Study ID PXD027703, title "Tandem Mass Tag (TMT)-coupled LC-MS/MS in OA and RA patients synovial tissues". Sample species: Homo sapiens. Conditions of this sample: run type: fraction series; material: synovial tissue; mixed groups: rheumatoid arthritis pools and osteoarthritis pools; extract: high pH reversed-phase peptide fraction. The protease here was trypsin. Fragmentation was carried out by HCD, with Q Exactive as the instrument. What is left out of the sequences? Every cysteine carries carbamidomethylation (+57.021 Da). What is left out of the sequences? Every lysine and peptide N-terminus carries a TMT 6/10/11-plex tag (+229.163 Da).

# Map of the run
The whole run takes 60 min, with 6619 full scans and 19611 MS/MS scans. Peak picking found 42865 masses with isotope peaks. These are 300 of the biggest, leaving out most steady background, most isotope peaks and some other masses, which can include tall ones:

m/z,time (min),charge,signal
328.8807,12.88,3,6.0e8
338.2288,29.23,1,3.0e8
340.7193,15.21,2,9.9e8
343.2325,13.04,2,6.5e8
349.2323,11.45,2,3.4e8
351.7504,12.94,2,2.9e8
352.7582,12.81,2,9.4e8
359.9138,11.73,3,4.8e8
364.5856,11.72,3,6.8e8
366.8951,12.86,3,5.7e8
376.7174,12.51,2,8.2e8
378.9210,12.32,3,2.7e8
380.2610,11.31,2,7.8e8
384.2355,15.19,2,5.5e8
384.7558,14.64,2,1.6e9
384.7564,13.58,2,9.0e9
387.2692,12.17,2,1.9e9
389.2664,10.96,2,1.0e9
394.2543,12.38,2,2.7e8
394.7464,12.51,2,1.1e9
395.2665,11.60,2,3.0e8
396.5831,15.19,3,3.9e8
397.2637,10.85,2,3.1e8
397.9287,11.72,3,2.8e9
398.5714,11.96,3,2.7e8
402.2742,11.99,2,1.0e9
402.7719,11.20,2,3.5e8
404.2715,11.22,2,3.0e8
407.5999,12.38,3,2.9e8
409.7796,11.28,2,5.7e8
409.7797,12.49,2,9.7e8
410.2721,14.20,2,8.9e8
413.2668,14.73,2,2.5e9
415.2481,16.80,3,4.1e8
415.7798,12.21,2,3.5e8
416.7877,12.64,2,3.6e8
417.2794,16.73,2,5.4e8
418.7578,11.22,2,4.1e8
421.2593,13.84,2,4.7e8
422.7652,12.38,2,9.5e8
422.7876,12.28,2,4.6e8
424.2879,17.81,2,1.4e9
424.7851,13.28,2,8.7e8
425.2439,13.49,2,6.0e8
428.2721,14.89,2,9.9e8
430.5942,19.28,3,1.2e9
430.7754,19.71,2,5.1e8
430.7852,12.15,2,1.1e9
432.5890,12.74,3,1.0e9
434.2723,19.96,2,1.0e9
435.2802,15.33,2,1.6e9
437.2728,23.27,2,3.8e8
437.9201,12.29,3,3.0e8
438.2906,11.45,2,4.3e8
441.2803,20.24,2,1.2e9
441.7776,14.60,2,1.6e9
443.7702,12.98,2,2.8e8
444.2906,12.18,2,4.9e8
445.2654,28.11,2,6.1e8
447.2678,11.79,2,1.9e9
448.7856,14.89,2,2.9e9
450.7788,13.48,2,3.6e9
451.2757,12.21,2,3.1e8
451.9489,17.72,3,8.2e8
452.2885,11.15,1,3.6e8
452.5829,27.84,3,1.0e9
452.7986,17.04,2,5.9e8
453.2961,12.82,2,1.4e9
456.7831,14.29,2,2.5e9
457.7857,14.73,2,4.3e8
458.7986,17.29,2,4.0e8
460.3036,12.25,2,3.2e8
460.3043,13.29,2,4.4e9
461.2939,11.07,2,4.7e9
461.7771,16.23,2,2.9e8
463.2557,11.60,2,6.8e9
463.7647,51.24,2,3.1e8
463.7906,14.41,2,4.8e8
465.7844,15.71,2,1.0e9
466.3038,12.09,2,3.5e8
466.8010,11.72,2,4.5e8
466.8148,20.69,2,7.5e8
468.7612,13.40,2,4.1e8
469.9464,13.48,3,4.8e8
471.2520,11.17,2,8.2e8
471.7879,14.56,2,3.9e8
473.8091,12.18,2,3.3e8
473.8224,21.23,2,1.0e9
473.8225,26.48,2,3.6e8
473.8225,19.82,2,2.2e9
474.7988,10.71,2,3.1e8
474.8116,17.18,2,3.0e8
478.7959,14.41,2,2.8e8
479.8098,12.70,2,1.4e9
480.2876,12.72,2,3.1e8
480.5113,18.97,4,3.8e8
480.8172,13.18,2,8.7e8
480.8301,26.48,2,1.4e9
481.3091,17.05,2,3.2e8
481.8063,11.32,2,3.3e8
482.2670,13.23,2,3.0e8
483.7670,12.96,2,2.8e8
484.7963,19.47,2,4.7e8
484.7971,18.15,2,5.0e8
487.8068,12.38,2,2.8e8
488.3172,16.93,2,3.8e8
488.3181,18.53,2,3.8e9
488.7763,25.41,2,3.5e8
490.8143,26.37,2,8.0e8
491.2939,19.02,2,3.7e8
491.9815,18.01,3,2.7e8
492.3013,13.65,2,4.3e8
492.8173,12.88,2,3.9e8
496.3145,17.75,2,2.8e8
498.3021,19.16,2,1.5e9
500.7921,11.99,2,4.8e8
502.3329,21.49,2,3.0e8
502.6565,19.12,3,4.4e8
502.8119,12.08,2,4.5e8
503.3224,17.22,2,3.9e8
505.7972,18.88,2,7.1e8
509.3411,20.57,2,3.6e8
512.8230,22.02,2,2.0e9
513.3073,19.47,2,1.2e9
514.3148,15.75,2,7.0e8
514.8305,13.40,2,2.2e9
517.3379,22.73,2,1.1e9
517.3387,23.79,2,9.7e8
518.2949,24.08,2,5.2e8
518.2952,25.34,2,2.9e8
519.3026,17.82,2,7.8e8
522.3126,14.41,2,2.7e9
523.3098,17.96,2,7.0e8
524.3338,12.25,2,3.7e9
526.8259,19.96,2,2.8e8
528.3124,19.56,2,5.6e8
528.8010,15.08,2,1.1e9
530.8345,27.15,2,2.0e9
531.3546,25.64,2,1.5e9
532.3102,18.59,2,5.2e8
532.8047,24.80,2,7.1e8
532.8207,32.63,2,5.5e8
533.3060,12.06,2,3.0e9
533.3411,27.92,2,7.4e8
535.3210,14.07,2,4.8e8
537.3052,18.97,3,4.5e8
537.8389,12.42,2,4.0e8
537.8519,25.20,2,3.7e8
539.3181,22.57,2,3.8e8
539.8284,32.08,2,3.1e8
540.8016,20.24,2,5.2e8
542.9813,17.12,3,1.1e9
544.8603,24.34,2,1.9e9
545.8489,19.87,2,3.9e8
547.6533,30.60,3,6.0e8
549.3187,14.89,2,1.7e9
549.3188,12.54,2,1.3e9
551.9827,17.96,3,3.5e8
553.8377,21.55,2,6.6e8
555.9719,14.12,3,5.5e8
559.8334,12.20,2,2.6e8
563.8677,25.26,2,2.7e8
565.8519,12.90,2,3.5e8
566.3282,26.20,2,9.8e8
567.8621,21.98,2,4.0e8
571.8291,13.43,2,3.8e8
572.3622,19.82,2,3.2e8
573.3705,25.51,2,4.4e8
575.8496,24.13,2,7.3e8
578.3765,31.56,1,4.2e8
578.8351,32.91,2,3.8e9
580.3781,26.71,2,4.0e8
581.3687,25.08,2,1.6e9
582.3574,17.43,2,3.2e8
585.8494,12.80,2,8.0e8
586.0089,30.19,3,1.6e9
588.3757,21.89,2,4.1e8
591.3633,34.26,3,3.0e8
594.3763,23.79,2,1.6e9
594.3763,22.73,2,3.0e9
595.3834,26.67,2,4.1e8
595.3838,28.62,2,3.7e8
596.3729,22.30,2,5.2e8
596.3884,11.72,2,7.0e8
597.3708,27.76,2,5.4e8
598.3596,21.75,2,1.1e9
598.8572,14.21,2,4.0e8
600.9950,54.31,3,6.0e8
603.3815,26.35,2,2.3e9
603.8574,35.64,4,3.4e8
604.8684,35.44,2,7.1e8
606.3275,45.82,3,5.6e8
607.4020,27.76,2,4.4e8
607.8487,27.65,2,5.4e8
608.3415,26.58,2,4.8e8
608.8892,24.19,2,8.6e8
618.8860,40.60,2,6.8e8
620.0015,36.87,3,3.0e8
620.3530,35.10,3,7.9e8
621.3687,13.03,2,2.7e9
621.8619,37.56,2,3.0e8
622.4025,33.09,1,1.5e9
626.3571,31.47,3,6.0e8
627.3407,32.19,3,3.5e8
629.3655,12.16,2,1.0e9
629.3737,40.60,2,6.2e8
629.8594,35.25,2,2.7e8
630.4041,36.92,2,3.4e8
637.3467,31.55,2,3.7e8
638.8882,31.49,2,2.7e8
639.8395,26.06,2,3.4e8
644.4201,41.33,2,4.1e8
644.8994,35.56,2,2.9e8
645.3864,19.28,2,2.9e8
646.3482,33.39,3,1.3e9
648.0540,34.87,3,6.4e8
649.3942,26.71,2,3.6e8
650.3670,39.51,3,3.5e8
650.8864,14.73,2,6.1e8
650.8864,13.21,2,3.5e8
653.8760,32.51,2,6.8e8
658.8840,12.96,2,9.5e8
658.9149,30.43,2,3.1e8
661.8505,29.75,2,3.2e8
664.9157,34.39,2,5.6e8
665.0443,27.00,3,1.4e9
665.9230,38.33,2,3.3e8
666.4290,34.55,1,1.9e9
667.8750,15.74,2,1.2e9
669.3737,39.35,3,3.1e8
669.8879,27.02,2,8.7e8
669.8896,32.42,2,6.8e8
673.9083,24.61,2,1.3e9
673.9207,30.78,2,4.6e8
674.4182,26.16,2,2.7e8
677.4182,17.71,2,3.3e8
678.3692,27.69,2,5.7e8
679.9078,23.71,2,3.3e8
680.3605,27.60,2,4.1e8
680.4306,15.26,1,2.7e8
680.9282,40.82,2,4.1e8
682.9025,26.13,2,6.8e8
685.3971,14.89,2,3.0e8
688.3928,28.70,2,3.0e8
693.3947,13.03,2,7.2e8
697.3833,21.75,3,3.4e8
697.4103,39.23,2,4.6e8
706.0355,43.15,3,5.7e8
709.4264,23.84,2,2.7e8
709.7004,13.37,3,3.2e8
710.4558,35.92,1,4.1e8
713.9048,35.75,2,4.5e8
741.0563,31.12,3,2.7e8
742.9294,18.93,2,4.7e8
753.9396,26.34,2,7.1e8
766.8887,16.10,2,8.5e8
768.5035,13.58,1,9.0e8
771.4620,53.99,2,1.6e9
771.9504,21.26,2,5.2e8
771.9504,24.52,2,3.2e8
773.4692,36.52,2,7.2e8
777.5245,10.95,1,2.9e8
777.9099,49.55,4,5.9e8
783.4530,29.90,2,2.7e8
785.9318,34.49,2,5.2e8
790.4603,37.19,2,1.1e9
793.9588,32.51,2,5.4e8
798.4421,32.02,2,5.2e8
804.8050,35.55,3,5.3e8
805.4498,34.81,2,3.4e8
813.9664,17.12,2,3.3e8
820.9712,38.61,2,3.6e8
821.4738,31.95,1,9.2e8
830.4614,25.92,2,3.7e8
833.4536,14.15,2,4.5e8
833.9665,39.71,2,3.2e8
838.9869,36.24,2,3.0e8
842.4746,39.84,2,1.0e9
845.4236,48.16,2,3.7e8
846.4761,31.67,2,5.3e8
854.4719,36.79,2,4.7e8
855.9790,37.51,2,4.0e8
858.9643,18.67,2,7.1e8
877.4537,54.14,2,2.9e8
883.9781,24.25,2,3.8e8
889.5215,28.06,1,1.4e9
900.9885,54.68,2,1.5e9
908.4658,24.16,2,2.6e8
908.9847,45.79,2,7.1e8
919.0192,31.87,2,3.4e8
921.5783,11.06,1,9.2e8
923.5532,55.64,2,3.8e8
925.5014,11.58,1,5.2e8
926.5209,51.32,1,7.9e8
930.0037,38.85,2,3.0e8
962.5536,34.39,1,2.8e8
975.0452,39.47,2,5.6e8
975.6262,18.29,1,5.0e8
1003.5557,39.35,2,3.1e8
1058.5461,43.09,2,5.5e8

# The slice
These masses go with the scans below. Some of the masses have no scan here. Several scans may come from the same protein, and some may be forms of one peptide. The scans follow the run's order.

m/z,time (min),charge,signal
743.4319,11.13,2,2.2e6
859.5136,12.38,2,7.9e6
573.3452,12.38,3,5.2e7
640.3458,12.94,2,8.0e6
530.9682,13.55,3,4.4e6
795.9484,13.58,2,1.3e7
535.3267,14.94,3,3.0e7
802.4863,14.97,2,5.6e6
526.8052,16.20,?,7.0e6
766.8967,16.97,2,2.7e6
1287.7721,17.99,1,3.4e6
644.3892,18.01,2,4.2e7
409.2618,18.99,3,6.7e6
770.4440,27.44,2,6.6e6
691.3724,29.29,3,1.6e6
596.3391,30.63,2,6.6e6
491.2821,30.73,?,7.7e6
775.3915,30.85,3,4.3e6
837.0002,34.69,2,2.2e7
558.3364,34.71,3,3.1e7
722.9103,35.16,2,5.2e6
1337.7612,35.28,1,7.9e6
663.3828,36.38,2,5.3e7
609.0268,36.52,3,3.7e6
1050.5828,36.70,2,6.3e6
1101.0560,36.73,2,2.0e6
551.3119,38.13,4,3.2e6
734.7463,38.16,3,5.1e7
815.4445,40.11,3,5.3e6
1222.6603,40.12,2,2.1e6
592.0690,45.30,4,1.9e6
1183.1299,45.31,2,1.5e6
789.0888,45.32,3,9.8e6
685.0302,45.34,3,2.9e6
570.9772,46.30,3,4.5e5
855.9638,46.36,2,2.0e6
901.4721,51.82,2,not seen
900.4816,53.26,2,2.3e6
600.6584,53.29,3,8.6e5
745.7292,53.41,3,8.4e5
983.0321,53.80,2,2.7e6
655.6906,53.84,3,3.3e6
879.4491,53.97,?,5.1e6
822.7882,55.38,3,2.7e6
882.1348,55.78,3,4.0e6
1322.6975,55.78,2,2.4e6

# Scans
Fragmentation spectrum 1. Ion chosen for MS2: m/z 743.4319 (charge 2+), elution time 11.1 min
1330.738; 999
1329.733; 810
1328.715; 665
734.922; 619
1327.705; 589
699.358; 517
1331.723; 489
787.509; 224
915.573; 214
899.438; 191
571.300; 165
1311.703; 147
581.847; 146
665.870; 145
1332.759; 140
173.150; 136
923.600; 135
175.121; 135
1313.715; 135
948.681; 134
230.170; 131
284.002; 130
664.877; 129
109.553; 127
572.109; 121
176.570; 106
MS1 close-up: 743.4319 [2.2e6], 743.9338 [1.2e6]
Assignments: 175.121 y1 | 230.170 whole tag | 571.300 y5 | 699.358 y7 | 734.922 parent-NH3 2+ | 787.509 b3 | 899.438 y9 | 915.573 b5
Call: KAEGAPNQGR
Chance of being right: 0.70
Protein: Ribosome-binding protein 1 (RRBP1, Q9P2E9), if the peptide is right

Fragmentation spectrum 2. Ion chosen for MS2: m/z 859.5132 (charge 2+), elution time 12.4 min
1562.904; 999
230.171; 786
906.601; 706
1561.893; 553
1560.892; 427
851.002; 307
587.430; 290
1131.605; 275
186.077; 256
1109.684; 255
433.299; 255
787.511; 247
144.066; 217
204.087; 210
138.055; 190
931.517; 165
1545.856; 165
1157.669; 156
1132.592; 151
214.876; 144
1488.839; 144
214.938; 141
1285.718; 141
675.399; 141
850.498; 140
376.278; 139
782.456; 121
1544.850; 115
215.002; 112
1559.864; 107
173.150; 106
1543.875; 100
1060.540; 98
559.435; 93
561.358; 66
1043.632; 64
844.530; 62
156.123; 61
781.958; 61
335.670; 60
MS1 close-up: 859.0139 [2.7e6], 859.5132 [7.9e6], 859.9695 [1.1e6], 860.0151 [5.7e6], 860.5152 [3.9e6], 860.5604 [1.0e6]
Assignments: 230.171 whole tag | 376.278 y1 | 433.299 y2 | 559.435 a1 | 561.358 y3 | 587.430 b1 | 675.399 y4 | 787.511 b3 | 844.530 b4 | 851.002 parent-NH3 2+ | 931.517 y7 | 1043.632 b6 | 1131.605 y9 | 1157.669 b7 | 1285.718 b8
Call: KAEGAQNQGK
Chance of being right: 0.99
Protein: Ribosome-binding protein 1 (RRBP1, Q9P2E9)

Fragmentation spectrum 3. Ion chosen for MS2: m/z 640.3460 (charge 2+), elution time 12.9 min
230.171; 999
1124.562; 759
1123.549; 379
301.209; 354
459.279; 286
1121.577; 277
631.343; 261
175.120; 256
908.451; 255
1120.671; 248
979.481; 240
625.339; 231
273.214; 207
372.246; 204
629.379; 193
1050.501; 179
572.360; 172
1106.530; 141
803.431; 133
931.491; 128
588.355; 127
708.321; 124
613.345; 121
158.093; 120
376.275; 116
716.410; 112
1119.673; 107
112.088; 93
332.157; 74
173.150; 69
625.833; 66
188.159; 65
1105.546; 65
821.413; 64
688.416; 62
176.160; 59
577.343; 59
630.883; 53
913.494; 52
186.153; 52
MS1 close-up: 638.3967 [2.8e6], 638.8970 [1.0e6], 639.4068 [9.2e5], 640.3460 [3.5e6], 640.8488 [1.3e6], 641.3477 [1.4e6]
Assignments: 112.088 imm R-NH3 | 158.093 y1-NH3 | 175.120 y1 | 230.171 whole tag | 273.214 a1 | 301.209 b1 | 332.157 y3-NH3 | 372.246 b2 | 459.279 b3 | 572.360 b4 | 629.379 b5 | 631.343 parent-H2O 2+ | 688.416 a6 | 708.321 y7 | 716.410 b6 | 803.431 b7 | 821.413 y8 | 908.451 y9 | 913.494 b8-H2O | 931.491 b8 | 979.481 y10
Call: AASLGSSQSSR
Chance of being right: 0.99
Protein: Isoform 5 of Calpastatin (CAST, P20810-5)

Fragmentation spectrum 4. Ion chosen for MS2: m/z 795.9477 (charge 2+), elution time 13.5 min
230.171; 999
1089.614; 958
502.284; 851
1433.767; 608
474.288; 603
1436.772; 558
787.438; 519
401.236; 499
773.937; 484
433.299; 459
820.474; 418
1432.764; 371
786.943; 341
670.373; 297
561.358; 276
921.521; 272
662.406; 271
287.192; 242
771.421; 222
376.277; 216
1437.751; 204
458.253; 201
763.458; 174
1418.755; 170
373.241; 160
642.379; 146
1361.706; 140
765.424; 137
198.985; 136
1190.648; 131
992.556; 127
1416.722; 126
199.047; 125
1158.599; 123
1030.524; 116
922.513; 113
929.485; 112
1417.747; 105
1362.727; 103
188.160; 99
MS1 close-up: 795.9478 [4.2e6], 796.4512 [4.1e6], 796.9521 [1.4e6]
Assignments: 230.171 whole tag | 287.192 b1 | 373.241 a2 | 376.277 y1 | 401.236 b2 | 433.299 y2 | 474.288 a3 | 502.284 b3 | 561.358 y3 | 642.379 a5 | 662.406 y4 | 670.373 b5 | 763.458 y5 | 771.421 b6 | 786.943 parent-H2O 2+ | 787.438 parent-NH3 2+ | 820.474 y6 | 921.521 y7 | 929.485 b8 | 992.556 y8 | 1089.614 y9 | 1158.599 b10
Call: GNTPATGTTQGK
Chance of being right: 0.99
Protein: Ribosome-binding protein 1 (RRBP1, Q9P2E9)

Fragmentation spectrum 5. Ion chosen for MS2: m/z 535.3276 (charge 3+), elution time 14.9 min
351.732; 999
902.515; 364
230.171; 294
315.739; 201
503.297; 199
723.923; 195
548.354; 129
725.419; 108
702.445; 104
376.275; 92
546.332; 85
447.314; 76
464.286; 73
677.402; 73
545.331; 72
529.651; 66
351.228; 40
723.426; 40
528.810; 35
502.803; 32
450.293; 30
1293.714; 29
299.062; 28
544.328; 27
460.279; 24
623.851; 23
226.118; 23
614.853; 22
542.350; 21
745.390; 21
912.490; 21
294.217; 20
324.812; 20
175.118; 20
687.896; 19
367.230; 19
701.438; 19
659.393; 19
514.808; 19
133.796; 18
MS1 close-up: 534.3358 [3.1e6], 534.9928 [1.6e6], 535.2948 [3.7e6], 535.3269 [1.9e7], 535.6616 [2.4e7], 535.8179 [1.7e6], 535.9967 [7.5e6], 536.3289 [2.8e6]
Assignments: 226.118 internal PQ | 230.171 whole tag | 294.217 b1 2+ | 351.732 b2 2+ | 376.275 y1 | 447.314 y2 | 464.286 b4 2+ | 528.810 b5 2+ | 529.651 parent-NH3 3+ | 548.354 y3 | 614.853 b7 2+ | 659.393 y4-H2O | 677.402 y4 | 702.445 b2 | 902.515 y6
Call: KDPQETAK
Chance of being right: 0.99
Protein: Major vault protein (MVP, Q14764)

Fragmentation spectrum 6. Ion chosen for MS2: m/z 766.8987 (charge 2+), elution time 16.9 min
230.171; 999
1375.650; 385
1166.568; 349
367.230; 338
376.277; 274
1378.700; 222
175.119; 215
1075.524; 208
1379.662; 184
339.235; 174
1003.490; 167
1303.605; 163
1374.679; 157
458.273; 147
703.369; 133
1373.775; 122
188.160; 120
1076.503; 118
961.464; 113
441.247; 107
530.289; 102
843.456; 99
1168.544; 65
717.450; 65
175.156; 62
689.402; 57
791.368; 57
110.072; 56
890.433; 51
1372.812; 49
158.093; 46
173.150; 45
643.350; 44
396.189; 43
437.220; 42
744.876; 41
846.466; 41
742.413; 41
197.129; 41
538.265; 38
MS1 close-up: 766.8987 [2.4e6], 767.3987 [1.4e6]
Assignments: 110.072 imm H | 158.093 y1-NH3 | 175.119 y1 | 197.129 internal PV | 230.171 whole tag | 339.235 a1 | 367.230 b1 | 441.247 y4-NH3 | 458.273 y4 | 530.289 b2 | 538.265 b7 2+ | 643.350 y6 | 742.413 y7 | 791.368 b4 | 843.456 y8 | 890.433 b5 | 961.464 b6 | 1003.490 y9 | 1075.524 b7 | 1166.568 y10
Call: HYCTVANPVSR
Chance of being right: 0.99
Protein: Major vault protein (MVP, Q14764)

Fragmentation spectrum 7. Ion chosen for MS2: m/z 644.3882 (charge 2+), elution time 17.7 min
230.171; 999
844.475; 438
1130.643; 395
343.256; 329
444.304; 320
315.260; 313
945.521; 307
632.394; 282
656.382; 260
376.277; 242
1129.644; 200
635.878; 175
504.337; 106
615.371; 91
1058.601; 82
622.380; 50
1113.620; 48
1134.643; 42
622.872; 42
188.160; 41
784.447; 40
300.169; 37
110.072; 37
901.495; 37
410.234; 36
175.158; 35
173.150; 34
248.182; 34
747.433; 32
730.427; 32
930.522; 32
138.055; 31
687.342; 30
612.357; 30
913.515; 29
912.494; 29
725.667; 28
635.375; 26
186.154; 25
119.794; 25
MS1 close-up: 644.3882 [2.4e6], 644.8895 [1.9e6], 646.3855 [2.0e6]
Assignments: 230.171 whole tag | 315.260 a1 | 343.256 b1 | 376.277 y1 | 444.304 b2 | 504.337 y2 | 615.371 y3-NH3 | 632.394 y3 | 635.375 parent-H2O 2+ | 635.878 parent-NH3 2+ | 656.382 b4 | 784.447 b5 | 844.475 y5 | 912.494 b6 | 945.521 y6
Call: ITPDQQK
Chance of being right: 0.99
Protein: Ras-related protein Rab-8A (RAB8A, P61006)

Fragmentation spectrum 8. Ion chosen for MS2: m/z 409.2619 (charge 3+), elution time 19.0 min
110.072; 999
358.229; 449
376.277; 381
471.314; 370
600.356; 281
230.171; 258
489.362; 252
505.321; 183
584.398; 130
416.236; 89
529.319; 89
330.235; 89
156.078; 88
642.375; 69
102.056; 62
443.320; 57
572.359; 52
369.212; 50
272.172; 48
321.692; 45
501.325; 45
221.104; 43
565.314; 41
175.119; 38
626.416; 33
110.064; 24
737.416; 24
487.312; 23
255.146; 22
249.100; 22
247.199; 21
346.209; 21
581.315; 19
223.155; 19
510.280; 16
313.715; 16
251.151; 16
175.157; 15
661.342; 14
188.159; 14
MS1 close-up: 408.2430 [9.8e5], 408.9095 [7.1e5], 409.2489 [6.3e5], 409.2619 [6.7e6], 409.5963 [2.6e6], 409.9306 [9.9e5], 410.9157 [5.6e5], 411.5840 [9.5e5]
Assignments: 102.056 imm E | 110.072 imm H | 223.155 internal HL-CO | 230.171 whole tag | 251.151 internal HL | 313.715 y3 2+ | 369.212 b5 2+ | 376.277 y1 | 416.236 b2 | 489.362 y2 | 501.325 a3 | 529.319 b3 | 572.359 a4 | 600.356 b4 | 626.416 y3 | 737.416 b5
Call: GEIAHLK
Chance of being right: 0.65
Protein: Centrosomal protein of 55 kDa (CEP55, Q53EZ4), if the peptide is right

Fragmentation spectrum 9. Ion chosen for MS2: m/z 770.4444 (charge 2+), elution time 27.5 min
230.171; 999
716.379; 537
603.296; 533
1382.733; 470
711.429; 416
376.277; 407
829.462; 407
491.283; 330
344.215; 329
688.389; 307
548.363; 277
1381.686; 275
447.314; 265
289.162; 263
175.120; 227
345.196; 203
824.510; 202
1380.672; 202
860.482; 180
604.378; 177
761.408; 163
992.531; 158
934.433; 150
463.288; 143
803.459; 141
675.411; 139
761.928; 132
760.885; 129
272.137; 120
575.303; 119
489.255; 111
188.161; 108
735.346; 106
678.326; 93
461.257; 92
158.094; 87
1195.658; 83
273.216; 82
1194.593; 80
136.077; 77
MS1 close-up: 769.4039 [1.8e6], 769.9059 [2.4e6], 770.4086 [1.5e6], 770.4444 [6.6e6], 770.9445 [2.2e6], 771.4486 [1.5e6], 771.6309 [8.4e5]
Assignments: 136.077 imm Y | 230.171 whole tag | 345.196 b1 | 376.277 y1 | 447.314 y2 | 461.257 a3 | 489.255 b3 | 548.363 y3 | 575.303 a4 | 603.296 b4 | 688.389 a5 | 711.429 y4 | 716.379 b5 | 761.928 parent-NH3 2+ | 824.510 y5 | 829.462 b6 | 992.531 b7
Call: DGSNIIYTAK
Chance of being right: 0.99
Protein: DnaJ homolog subfamily B member 4 (DNAJB4, Q9UDY4)
Apparently also in the isolation window: NFIAQGPYENR (2+), giving 175.120 y1 | 289.162 y2 | 491.283 b2 | 678.326 y5 | 735.346 y6 | 803.459 b5 | 860.482 b6 | 1194.593 y10

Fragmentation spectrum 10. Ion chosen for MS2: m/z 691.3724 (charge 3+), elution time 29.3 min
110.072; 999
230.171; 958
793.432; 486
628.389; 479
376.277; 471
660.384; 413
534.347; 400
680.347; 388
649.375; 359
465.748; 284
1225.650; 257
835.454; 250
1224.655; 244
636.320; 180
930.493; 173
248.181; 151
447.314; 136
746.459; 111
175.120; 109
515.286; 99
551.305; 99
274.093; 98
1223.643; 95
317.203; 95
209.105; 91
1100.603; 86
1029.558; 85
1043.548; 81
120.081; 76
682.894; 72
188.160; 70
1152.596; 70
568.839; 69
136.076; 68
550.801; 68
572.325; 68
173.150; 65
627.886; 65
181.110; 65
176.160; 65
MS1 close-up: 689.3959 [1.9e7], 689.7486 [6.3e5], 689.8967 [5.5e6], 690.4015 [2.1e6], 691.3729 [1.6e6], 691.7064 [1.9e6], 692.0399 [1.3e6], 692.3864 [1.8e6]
Assignments: 110.072 imm H | 136.076 imm Y | 181.110 internal AH-CO | 209.105 internal AH | 230.171 whole tag | 376.277 y1 | 447.314 y2 | 465.748 b6 2+ | 515.286 b7 2+ | 534.347 y3 | 550.801 b8 2+ | 551.305 b3 | 649.375 y4 | 680.347 b4 | 793.432 b5 | 835.454 y5 | 930.493 b6 | 1029.558 b7 | 1043.548 y7 | 1100.603 b8
Call: YSAELHVAHWN(deam)SAK
Chance of being right: 0.99
Protein: Carbonic anhydrase 1 (CA1, P00915)

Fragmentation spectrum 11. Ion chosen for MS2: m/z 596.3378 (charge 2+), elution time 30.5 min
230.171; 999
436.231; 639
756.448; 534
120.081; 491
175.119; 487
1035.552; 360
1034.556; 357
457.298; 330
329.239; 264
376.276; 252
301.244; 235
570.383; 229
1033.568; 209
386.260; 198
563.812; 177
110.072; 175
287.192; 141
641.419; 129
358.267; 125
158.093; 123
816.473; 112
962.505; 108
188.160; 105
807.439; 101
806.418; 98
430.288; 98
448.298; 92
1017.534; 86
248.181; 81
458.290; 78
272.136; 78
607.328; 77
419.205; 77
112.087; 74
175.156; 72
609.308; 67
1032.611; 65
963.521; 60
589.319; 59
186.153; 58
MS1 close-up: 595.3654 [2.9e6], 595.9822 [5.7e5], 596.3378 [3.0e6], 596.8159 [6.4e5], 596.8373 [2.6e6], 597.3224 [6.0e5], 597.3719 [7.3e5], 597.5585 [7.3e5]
Assignments: 112.087 imm R-NH3 | 120.081 imm F | 158.093 y1-NH3 | 175.119 y1 | 230.171 whole tag | 272.136 y2-NH3 | 287.192 b1 | 358.267 a2 | 386.260 b2 | 419.205 y3-NH3 | 436.231 y3 | 457.298 b3 | 570.383 b4 | 641.419 b5 | 756.448 b6 | 806.418 y7
Call: GVALADFNR
Chance of being right: 0.99
Protein: Cartilage acidic protein 1 (CRTAC1, Q9NQ79)

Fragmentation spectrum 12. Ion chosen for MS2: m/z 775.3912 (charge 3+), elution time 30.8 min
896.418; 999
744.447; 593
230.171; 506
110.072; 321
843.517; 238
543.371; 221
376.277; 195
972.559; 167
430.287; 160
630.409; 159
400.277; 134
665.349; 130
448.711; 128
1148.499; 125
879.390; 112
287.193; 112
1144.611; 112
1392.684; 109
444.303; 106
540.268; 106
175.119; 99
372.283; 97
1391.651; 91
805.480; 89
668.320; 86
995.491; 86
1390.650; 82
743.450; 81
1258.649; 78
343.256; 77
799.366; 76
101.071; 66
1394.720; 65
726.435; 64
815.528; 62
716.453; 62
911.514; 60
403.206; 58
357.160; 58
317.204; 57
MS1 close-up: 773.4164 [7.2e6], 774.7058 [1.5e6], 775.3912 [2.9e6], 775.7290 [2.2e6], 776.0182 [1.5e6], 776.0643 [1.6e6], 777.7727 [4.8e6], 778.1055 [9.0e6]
Assignments: 101.071 imm Q | 110.072 imm H | 175.119 y1 | 230.171 whole tag | 317.204 b1 | 357.160 internal PMQ | 403.206 y3 | 430.287 b2 | 448.711 y7 2+ | 540.268 y4 | 543.371 b3 | 630.409 b4 | 668.320 y5 | 716.453 a5 | 726.435 b5-H2O | 744.447 b5 | 799.366 y6 | 843.517 b6 | 879.390 y7-NH3 | 896.418 y7 | 972.559 b7 | 995.491 y8 | 1144.611 b9 | 1258.649 b10
Call: SLLSNVEGDNAVPMQHNNR
Chance of being right: 0.99
Protein: Carbonic anhydrase 1 (CA1, P00915)

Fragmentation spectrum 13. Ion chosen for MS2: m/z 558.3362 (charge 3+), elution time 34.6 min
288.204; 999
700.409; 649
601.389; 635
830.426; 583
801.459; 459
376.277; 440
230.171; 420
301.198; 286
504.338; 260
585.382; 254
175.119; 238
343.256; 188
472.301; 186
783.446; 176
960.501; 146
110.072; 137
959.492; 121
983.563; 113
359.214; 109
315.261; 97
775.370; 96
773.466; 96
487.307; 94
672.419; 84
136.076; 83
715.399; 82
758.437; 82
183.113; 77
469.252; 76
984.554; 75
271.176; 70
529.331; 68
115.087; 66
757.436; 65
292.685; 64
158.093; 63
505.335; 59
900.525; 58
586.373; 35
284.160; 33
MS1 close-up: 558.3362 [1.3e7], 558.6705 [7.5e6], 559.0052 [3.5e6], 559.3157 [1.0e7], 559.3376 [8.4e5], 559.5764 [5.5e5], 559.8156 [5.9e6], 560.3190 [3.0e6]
Assignments: 230.171 whole tag | 292.685 y3-NH3 2+ | 301.198 y3 2+ | 359.214 b1 | 376.277 y1 | 472.301 b2 | 504.338 y2 | 585.382 b3 | 601.389 y3 | 672.419 y4 | 700.409 b4 | 773.466 y5 | 783.446 b5-H2O | 801.459 b5 | 900.525 b6 | 983.563 b7-H2O
Call: ELLDTVTAPQK
Chance of being right: 0.99
Protein: Pigment epithelium-derived factor (SERPINF1, P36955)

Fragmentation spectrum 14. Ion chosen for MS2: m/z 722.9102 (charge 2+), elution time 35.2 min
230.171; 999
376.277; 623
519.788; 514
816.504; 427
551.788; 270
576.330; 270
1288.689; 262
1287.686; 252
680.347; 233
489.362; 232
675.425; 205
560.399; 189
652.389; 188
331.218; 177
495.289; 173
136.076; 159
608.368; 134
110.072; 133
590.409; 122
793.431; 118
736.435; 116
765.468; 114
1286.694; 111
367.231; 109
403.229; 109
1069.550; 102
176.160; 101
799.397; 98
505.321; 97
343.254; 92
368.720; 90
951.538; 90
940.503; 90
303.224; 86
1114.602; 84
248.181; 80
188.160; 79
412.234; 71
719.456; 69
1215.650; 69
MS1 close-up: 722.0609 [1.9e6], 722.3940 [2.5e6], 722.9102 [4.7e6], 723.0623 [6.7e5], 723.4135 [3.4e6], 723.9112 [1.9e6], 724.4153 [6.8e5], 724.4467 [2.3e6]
Assignments: 136.076 imm Y | 230.171 whole tag | 303.224 a1 | 331.218 b1 | 376.277 y1 | 505.321 y2 | 652.389 y3 | 680.347 b4 | 765.468 y4 | 793.431 b5 | 940.503 b6 | 951.538 y6 | 1069.550 b7 | 1114.602 y7
Call: TYGEIFEK
Chance of being right: 0.99
Protein: NADH dehydrogenase [ubiquinone] 1 subunit C2 (NDUFC2, O95298)

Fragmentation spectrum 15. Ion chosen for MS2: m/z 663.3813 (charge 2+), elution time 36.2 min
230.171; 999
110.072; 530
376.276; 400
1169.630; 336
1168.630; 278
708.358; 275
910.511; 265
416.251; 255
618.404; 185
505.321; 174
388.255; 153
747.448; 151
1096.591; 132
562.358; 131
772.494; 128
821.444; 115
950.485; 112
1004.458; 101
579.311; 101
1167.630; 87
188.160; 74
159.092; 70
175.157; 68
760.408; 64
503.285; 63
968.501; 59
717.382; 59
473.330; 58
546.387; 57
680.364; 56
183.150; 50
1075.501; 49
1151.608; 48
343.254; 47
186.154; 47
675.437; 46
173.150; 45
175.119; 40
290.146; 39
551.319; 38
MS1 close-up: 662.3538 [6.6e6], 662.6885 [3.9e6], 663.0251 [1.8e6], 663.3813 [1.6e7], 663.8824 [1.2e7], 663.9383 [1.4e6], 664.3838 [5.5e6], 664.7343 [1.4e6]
Assignments: 159.092 imm W | 230.171 whole tag | 376.276 y1 | 388.255 a1 | 416.251 b1 | 546.387 y3 | 551.319 a2 | 579.311 b2 | 747.448 y5 | 910.511 y6 | 950.485 b6
Call: WYNSIGK
Chance of being right: 0.25
Protein: Microfibrillar-associated protein 3-like (MFAP3L, O75121), if the peptide is right

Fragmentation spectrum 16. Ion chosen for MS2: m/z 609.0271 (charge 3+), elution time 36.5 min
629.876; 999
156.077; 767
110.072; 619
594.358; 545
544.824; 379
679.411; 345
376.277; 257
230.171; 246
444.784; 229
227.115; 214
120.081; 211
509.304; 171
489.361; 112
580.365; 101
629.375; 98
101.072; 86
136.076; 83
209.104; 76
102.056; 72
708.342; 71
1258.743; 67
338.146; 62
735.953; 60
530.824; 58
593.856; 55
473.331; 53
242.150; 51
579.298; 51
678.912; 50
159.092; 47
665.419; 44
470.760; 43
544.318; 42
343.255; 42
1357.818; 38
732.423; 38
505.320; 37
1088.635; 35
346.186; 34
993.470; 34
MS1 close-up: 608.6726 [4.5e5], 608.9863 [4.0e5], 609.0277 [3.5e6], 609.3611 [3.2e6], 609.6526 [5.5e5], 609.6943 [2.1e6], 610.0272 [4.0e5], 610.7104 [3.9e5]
Assignments: 101.072 imm Q | 102.056 imm E | 110.072 imm H | 156.077 y1 | 209.104 y2-H2O | 227.115 y2 | 230.171 whole tag | 242.150 internal LQ | 338.146 y3-NH3 | 444.784 b4 2+ | 509.304 b5 2+ | 544.824 b6 2+ | 594.358 b7 2+ | 629.876 b8 2+ | 679.411 b9 2+ | 735.953 b10 2+ | 1088.635 b6 | 1258.743 b8 | 1357.818 b9
Call: SKVDEAVAVLQAH
Chance of being right: 0.99
Protein: Polyadenylate-binding protein 1 (PABPC1, P11940) (or a close relative)

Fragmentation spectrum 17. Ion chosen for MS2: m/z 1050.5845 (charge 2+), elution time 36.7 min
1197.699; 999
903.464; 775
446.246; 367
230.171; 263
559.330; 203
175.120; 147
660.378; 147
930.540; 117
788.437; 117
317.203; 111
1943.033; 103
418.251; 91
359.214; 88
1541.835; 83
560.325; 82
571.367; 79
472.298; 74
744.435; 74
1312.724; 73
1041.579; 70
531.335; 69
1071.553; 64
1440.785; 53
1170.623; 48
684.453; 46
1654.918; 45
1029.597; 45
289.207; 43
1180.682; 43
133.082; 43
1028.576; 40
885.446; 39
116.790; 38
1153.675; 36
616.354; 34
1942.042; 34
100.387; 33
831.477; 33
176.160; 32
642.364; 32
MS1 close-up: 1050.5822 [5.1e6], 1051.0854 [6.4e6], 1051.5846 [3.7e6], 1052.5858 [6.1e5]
Assignments: 175.120 y1 | 230.171 whole tag | 289.207 a1 | 317.203 b1 | 418.251 a2 | 446.246 b2 | 531.335 a3 | 559.330 b3 | 642.364 b4-H2O | 660.378 b4 | 744.435 y7 | 788.437 b5 | 885.446 b6-H2O | 903.464 b6 | 930.540 y9 | 1041.579 parent-H2O 2+ | 1071.553 b8 | 1170.623 b9 | 1180.682 y12-NH3 | 1197.699 y12 | 1312.724 y13 | 1440.785 y14 | 1541.835 y15 | 1654.918 y16
Call: SELTQDPAVSVALGQTVR
Chance of being right: 0.99
Protein: Immunoglobulin lambda variable 3-19 (IGLV3-19, P01714)

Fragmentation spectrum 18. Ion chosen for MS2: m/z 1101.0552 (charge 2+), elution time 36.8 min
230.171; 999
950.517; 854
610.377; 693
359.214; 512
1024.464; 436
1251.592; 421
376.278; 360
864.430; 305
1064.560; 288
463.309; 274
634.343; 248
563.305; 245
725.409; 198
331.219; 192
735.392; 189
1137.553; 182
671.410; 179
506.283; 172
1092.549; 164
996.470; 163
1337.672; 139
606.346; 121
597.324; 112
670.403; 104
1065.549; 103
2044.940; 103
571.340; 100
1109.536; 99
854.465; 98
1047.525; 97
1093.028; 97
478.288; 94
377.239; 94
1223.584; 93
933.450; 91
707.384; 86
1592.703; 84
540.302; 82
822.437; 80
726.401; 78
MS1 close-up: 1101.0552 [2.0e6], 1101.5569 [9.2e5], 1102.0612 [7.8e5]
Assignments: 230.171 whole tag | 331.219 a1 | 359.214 b1 | 376.278 y1 | 463.309 y2 | 478.288 a2 | 506.283 b2 | 563.305 b3 | 606.346 a4 | 610.377 y3 | 634.343 b4 | 725.409 y4 | 735.392 b5 | 864.430 b6 | 950.517 y6 | 996.470 a7 | 1024.464 b7 | 1047.525 y7-NH3 | 1064.560 y7 | 1092.549 parent-NH3 2+ | 1137.553 b8 | 1251.592 b9 | 1337.672 y9
Call: EFGATECINPQDFSK
Chance of being right: 0.99
Protein: Alcohol dehydrogenase class-3 (ADH5, P11766)

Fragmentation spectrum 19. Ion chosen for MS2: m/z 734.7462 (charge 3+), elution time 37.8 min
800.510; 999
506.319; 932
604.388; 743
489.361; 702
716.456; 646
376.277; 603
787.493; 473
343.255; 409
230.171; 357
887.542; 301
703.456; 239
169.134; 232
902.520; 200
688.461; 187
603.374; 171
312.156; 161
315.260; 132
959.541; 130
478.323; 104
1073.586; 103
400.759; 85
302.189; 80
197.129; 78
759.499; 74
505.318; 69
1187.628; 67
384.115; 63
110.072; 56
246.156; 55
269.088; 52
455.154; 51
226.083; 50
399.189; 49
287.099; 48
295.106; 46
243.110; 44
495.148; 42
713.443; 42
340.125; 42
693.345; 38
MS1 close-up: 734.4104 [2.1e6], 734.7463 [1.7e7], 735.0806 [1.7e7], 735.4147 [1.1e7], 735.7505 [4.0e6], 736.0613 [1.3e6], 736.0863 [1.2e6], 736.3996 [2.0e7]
Assignments: 169.134 internal PV-CO | 197.129 internal PV | 230.171 whole tag | 243.110 internal NQ | 287.099 internal N(deam)GN | 312.156 internal PVD | 315.260 a1 | 343.255 b1 | 376.277 y1 | 399.189 internal SPVD | 400.759 y5 2+ | 478.323 a2 | 489.361 y2 | 506.319 b2 | 603.374 b3 | 604.388 y3 | 688.461 a4 | 703.456 y4 | 716.456 b4 | 759.499 a5 | 787.493 b5 | 800.510 y5 | 887.542 y6 | 902.520 b6 | 959.541 b7 | 1073.586 b8 | 1187.628 b9
Call: LYPIAN(deam)GNNQSPVDIK
Chance of being right: 0.99
Protein: Carbonic anhydrase 1 (CA1, P00915)

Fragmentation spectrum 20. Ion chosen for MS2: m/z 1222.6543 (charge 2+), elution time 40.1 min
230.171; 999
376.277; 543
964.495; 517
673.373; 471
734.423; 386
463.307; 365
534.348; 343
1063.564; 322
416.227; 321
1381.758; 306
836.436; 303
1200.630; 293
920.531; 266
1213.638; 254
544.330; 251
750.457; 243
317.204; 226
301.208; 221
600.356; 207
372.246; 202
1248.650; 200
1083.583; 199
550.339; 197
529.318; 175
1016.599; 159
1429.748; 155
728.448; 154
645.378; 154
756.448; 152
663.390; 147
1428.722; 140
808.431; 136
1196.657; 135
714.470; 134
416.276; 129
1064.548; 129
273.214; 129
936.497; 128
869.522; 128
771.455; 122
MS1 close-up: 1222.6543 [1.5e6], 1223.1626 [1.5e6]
Assignments: 230.171 whole tag | 317.204 b1 | 376.277 y1 | 416.276 b2 | 463.307 y2 | 534.348 y3 | 544.330 b3 | 645.378 y4-H2O | 663.390 y4 | 673.373 b4 | 734.423 y5 | 836.436 b5 | 920.531 y7 | 936.497 a6 | 964.495 b6 | 1063.564 b7 | 1064.548 y17 2+ | 1083.583 y8 | 1196.657 y9 | 1213.638 parent-H2O 2+ | 1248.650 b9 | 1381.758 y11
Call: SVQEYQVGQLYSVAEASK
Chance of being right: 0.99
Protein: Phosphatidylinositol transfer protein beta isoform (PITPNB, P48739)

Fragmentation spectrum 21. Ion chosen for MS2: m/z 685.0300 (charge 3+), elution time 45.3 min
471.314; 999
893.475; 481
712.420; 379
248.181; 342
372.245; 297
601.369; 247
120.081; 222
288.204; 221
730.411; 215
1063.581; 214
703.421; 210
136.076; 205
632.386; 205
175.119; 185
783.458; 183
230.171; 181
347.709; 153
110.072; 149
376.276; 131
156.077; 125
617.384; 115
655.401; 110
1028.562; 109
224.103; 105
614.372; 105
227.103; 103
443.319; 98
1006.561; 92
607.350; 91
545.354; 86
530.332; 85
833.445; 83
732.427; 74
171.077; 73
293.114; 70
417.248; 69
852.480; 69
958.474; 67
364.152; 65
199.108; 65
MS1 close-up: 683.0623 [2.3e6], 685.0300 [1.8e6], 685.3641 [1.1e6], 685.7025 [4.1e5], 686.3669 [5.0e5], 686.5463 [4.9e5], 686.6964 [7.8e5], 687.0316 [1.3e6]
Assignments: none
Call: unassigned

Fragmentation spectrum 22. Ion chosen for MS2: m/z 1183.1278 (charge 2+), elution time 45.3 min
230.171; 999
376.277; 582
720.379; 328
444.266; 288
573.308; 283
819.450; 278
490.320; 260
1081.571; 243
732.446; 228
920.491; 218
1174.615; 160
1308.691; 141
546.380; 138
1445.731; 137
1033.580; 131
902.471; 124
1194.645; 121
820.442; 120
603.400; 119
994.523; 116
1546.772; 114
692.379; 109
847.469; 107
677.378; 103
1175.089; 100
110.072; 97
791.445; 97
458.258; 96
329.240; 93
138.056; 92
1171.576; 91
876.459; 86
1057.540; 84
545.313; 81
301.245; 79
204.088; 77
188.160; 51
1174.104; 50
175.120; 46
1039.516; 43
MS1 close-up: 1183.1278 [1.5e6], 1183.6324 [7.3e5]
Assignments: 110.072 imm H | 230.171 whole tag | 301.245 a1 | 329.240 b1 | 376.277 y1 | 444.266 b2 | 490.320 y2 | 545.313 a3 | 573.308 b3 | 603.400 y3 | 692.379 a4 | 720.379 b4 | 732.446 y4 | 791.445 a5 | 819.450 b5 | 847.469 y5 | 902.471 b6-H2O | 920.491 b6 | 994.523 y6 | 1057.540 b7 | 1081.571 y7 | 1171.576 b8 | 1174.104 parent-H2O 2+ | 1174.615 parent-NH3 2+ | 1194.645 y8 | 1308.691 y9 | 1445.731 y10
Call: VDEFVTHNLSFDEINK
Chance of being right: 0.99
Protein: Alcohol dehydrogenase class-3 (ADH5, P11766)

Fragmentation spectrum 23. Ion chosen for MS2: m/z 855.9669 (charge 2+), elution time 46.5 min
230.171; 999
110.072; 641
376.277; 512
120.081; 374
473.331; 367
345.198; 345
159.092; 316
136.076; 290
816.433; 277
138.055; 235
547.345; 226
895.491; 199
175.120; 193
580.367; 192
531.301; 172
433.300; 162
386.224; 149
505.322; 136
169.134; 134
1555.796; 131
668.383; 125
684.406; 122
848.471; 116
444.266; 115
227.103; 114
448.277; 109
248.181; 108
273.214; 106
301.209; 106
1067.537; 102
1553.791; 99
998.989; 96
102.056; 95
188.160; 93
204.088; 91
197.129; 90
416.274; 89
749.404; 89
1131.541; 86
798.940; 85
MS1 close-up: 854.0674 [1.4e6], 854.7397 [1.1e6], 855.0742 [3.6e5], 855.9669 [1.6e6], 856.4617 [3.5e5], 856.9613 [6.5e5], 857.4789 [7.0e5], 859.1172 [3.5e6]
Assignments: 102.056 imm E | 120.081 imm F | 159.092 imm W | 230.171 whole tag | 345.198 b1 | 376.277 y1 | 416.274 a2 | 433.300 y2 | 444.266 b2 | 531.301 b3 | 580.367 y3 | 816.433 b6 | 895.491 y5 | 1067.537 y7
Call: DVSLGDWEFGK
Chance of being right: 0.90
Protein: 182 kDa tankyrase-1-binding protein (TNKS1BP1, Q9C0C2)

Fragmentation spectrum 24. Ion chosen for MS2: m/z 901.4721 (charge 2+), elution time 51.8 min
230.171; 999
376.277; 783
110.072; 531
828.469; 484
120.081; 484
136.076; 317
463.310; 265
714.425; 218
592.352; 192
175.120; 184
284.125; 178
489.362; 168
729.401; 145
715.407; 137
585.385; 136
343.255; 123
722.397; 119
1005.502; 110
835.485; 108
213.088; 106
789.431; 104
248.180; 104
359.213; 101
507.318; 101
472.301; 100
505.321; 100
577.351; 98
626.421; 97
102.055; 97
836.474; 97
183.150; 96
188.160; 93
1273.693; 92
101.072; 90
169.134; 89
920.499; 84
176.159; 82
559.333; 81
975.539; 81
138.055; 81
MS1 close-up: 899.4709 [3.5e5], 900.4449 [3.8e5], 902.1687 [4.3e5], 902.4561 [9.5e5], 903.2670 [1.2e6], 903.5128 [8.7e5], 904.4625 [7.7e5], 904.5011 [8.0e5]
Assignments: none
Call: none found

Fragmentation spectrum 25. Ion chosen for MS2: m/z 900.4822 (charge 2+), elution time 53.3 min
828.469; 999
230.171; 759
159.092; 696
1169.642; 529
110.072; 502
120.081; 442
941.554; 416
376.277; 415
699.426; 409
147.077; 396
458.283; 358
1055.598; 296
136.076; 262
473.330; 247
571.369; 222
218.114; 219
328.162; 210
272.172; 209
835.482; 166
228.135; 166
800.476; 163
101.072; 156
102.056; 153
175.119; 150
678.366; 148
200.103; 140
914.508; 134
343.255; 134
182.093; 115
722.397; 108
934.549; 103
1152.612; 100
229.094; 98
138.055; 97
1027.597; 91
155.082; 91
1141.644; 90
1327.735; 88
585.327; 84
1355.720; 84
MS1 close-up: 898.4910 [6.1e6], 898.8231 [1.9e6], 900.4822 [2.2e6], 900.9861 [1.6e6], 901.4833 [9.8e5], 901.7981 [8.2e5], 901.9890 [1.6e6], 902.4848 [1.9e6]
Assignments: 101.072 imm Q | 102.056 imm E | 147.077 y1 | 159.092 imm W | 200.103 y2-H2O | 218.114 y2 | 228.135 internal IN | 229.094 internal NN | 230.171 whole tag | 328.162 y3-H2O | 343.255 b1 | 458.283 b2 | 571.369 b3 | 699.426 b4 | 800.476 a5 | 828.469 b5 | 941.554 b6 | 1027.597 a7 | 1055.598 b7 | 1141.644 a8 | 1152.612 b8-NH3 | 1169.642 b8 | 1355.720 b9
Call: LDLQEINNWVQAQ
Chance of being right: 0.99
Protein: Pigment epithelium-derived factor (SERPINF1, P36955)

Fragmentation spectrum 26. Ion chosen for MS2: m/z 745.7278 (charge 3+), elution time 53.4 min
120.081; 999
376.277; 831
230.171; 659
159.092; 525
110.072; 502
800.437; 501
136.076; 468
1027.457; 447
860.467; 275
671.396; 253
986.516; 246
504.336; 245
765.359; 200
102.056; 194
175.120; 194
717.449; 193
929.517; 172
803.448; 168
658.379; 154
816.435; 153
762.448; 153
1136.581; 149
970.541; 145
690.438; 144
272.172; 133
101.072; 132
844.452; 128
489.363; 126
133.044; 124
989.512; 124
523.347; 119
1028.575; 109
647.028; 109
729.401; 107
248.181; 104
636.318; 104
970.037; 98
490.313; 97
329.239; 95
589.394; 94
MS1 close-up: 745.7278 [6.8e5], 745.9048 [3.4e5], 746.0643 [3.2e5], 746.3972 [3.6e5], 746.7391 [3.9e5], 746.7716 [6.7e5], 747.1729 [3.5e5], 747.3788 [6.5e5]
Assignments: 102.056 imm E | 120.081 imm F | 136.076 imm Y | 159.092 imm W | 175.120 y1 | 230.171 whole tag | 272.172 y2 | 329.239 b1 | 636.318 y17 3+ | 671.396 b5 | 800.437 b6 | 803.448 y7 | 860.467 y8 | 986.516 b7 | 989.512 y9 | 1136.581 y10
Call: VVAGDEWLFEGPGTYIPR
Chance of being right: 0.99
Protein: Major vault protein (MVP, Q14764)

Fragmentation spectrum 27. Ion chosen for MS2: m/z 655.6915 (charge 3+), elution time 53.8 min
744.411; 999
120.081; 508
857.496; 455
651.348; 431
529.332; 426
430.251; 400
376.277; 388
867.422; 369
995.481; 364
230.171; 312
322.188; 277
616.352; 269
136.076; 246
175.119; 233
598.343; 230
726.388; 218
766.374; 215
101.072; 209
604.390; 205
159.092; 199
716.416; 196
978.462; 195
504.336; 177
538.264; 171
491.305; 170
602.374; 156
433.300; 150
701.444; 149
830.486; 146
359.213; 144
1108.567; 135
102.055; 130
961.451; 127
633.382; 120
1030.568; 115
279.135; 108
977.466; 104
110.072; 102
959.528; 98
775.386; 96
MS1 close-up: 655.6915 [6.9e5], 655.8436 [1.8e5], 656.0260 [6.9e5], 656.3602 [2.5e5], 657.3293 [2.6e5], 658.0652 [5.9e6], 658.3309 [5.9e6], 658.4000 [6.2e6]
Assignments: 101.072 imm Q | 102.055 imm E | 120.081 imm F | 175.119 y1 | 230.171 whole tag | 322.188 y2 | 359.213 b1 | 430.251 b2 | 538.264 y4 | 598.343 b4-H2O | 616.352 b4 | 651.348 y5 | 716.416 a5 | 744.411 b5 | 766.374 y6 | 857.496 b6 | 867.422 y7 | 977.466 y8-H2O | 978.462 y8-NH3 | 995.481 y8 | 1108.567 y9
Call: EAVSQLLQTDLSEFR
Chance of being right: 0.99
Protein: Protein phosphatase 1F (PPM1F, P49593)

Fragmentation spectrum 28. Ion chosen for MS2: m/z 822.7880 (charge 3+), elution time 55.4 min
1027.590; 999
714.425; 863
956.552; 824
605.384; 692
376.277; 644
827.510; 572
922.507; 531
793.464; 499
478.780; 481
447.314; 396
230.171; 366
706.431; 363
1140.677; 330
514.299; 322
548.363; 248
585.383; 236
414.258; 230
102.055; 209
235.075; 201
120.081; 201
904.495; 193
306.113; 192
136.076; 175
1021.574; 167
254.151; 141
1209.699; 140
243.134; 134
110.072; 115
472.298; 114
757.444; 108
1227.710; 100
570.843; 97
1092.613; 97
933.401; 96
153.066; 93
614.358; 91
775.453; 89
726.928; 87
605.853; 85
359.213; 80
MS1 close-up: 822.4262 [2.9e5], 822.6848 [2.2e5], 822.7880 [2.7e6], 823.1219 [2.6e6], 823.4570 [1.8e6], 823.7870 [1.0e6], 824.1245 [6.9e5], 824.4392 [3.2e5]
Assignments: 102.055 imm E | 230.171 whole tag | 235.075 internal SM(ox) | 243.134 internal LE | 306.113 internal SM(ox)A | 359.213 b1 | 376.277 y1 | 447.314 y2 | 472.298 b2 | 548.363 y3 | 585.383 b3 | 605.384 y4 | 706.431 y5 | 714.425 b4 | 775.453 y6-H2O | 793.464 y6 | 827.510 b5 | 904.495 y7-H2O | 922.507 y7 | 956.552 b6 | 1021.574 y8 | 1027.590 b7 | 1092.613 y9 | 1140.677 b8 | 1209.699 b9-H2O | 1227.710 b9
Call: ELLELEALSM(ox)AVESTGTAK
Chance of being right: 0.99
Protein: Major vault protein (MVP, Q14764)

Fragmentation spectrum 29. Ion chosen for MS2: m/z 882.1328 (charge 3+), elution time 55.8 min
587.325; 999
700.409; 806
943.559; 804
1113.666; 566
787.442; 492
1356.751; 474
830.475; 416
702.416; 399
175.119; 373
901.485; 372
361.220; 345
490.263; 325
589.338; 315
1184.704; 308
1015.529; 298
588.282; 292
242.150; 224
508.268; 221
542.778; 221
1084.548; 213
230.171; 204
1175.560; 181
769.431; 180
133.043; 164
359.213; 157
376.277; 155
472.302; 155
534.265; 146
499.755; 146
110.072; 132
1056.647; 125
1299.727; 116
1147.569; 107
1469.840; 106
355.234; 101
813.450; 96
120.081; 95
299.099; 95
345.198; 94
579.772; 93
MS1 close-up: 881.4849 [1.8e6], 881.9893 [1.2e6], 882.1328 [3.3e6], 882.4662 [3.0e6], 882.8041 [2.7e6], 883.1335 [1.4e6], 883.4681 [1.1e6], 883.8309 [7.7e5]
Assignments: 133.043 imm C(cam) | 175.119 y1 | 230.171 whole tag | 242.150 internal LQ | 355.234 internal ILQ | 359.213 b1 | 361.220 y3 | 472.302 b2 | 490.263 y4 | 587.325 b3 | 589.338 y5 | 700.409 b4 | 702.416 y6 | 769.431 b5-H2O | 787.442 b5 | 813.450 y7-NH3 | 830.475 y7 | 901.485 b6 | 943.559 y8 | 1015.529 b7 | 1056.647 y9 | 1113.666 y10 | 1147.569 a8 | 1175.560 b8 | 1184.704 y11 | 1299.727 y12 | 1356.751 y13 | 1469.840 y14
Call: ELDLSNNCLGDAGILQLVESVR
Chance of being right: 0.99
Protein: Ribonuclease inhibitor (RNH1, P13489)

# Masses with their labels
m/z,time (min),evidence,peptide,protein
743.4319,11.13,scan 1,KAEGAPNQGR (uncertain),"RRBP1, if the peptide is right"
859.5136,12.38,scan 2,KAEGAQNQGK,RRBP1
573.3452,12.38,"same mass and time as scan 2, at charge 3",KAEGAQNQGK,RRBP1
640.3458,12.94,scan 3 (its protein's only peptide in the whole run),AASLGSSQSSR,CAST (rests on one peptide)
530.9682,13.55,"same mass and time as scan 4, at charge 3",GNTPATGTTQGK,RRBP1
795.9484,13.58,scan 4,GNTPATGTTQGK,RRBP1
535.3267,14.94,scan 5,KDPQETAK,MVP
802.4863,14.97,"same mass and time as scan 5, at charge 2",KDPQETAK,MVP
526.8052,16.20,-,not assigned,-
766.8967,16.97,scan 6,HYCTVANPVSR,MVP
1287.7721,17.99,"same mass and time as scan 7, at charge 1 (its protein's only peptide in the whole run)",ITPDQQK,RAB8A (rests on one peptide)
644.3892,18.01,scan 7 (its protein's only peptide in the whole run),ITPDQQK,RAB8A (rests on one peptide)
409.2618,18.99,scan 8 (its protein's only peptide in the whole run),GEIAHLK (uncertain),"CEP55, if the peptide is right (rests on one peptide)"
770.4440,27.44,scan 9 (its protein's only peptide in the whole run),DGSNIIYTAK,DNAJB4 (rests on one peptide)
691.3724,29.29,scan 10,YSAELHVAHWN(deam)SAK,CA1
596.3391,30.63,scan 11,GVALADFNR,CRTAC1
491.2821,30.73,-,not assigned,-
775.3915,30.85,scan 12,SLLSNVEGDNAVPMQHNNR,CA1
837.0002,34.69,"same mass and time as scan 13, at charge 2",ELLDTVTAPQK,SERPINF1
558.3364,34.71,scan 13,ELLDTVTAPQK,SERPINF1
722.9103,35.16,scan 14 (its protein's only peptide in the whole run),TYGEIFEK,NDUFC2 (rests on one peptide)
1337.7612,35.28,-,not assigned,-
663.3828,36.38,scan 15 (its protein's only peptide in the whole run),WYNSIGK (only a guess),"MFAP3L, if the peptide is right (rests on one peptide)"
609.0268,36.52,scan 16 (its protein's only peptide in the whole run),SKVDEAVAVLQAH,PABPC1 (or a close relative) (rests on one peptide)
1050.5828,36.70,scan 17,SELTQDPAVSVALGQTVR,IGLV3-19
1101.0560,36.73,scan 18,EFGATECINPQDFSK,ADH5
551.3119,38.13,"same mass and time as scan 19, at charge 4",LYPIAN(deam)GNNQSPVDIK,CA1
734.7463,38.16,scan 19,LYPIAN(deam)GNNQSPVDIK,CA1
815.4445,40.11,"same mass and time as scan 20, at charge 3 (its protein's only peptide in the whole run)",SVQEYQVGQLYSVAEASK,PITPNB (rests on one peptide)
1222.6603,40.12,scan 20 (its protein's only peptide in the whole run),SVQEYQVGQLYSVAEASK,PITPNB (rests on one peptide)
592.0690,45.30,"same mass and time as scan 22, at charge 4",VDEFVTHNLSFDEINK,ADH5
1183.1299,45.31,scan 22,VDEFVTHNLSFDEINK,ADH5
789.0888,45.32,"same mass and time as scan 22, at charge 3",VDEFVTHNLSFDEINK,ADH5
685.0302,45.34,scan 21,not assigned,-
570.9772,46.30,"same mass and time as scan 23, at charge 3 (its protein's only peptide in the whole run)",DVSLGDWEFGK,TNKS1BP1 (rests on one peptide)
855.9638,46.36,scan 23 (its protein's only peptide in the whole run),DVSLGDWEFGK,TNKS1BP1 (rests on one peptide)
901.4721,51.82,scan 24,not assigned,-
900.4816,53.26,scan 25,LDLQEINNWVQAQ,SERPINF1
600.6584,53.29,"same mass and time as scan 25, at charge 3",LDLQEINNWVQAQ,SERPINF1
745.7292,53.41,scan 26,VVAGDEWLFEGPGTYIPR,MVP
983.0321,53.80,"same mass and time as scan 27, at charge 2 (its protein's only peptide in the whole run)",EAVSQLLQTDLSEFR,PPM1F (rests on one peptide)
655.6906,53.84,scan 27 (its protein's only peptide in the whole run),EAVSQLLQTDLSEFR,PPM1F (rests on one peptide)
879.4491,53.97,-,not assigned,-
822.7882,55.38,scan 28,ELLELEALSM(ox)AVESTGTAK,MVP
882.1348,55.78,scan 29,ELDLSNNCLGDAGILQLVESVR,RNH1
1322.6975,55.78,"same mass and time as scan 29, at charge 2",ELDLSNNCLGDAGILQLVESVR,RNH1

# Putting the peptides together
- Scans 2 and 4: 2 peptides of Ribosome-binding protein 1 (RRBP1, Q9P2E9). These scans cover residues 189-200 and 261-270 of its 1410 residues. Scan 1 may belong here too.
- Scans 5, 6, 26 and 28: 4 peptides of Major vault protein (MVP, Q14764). These scans cover residues 57-67, 137-154, 553-560 and 705-723 of its 893 residues.
- Scans 10, 12 and 19: 3 peptides of Carbonic anhydrase 1 (CA1, P00915). These scans cover residues 20-35, 115-128 and 229-247 of its 261 residues.
- Scans 13 and 25: 2 peptides of Pigment epithelium-derived factor (SERPINF1, P36955). These scans cover residues 124-134 and 175-187 of its 418 residues.
- Scans 18 and 22: 2 peptides of Alcohol dehydrogenase class-3 (ADH5, P11766). These scans cover residues 234-248 and 342-357 of its 374 residues.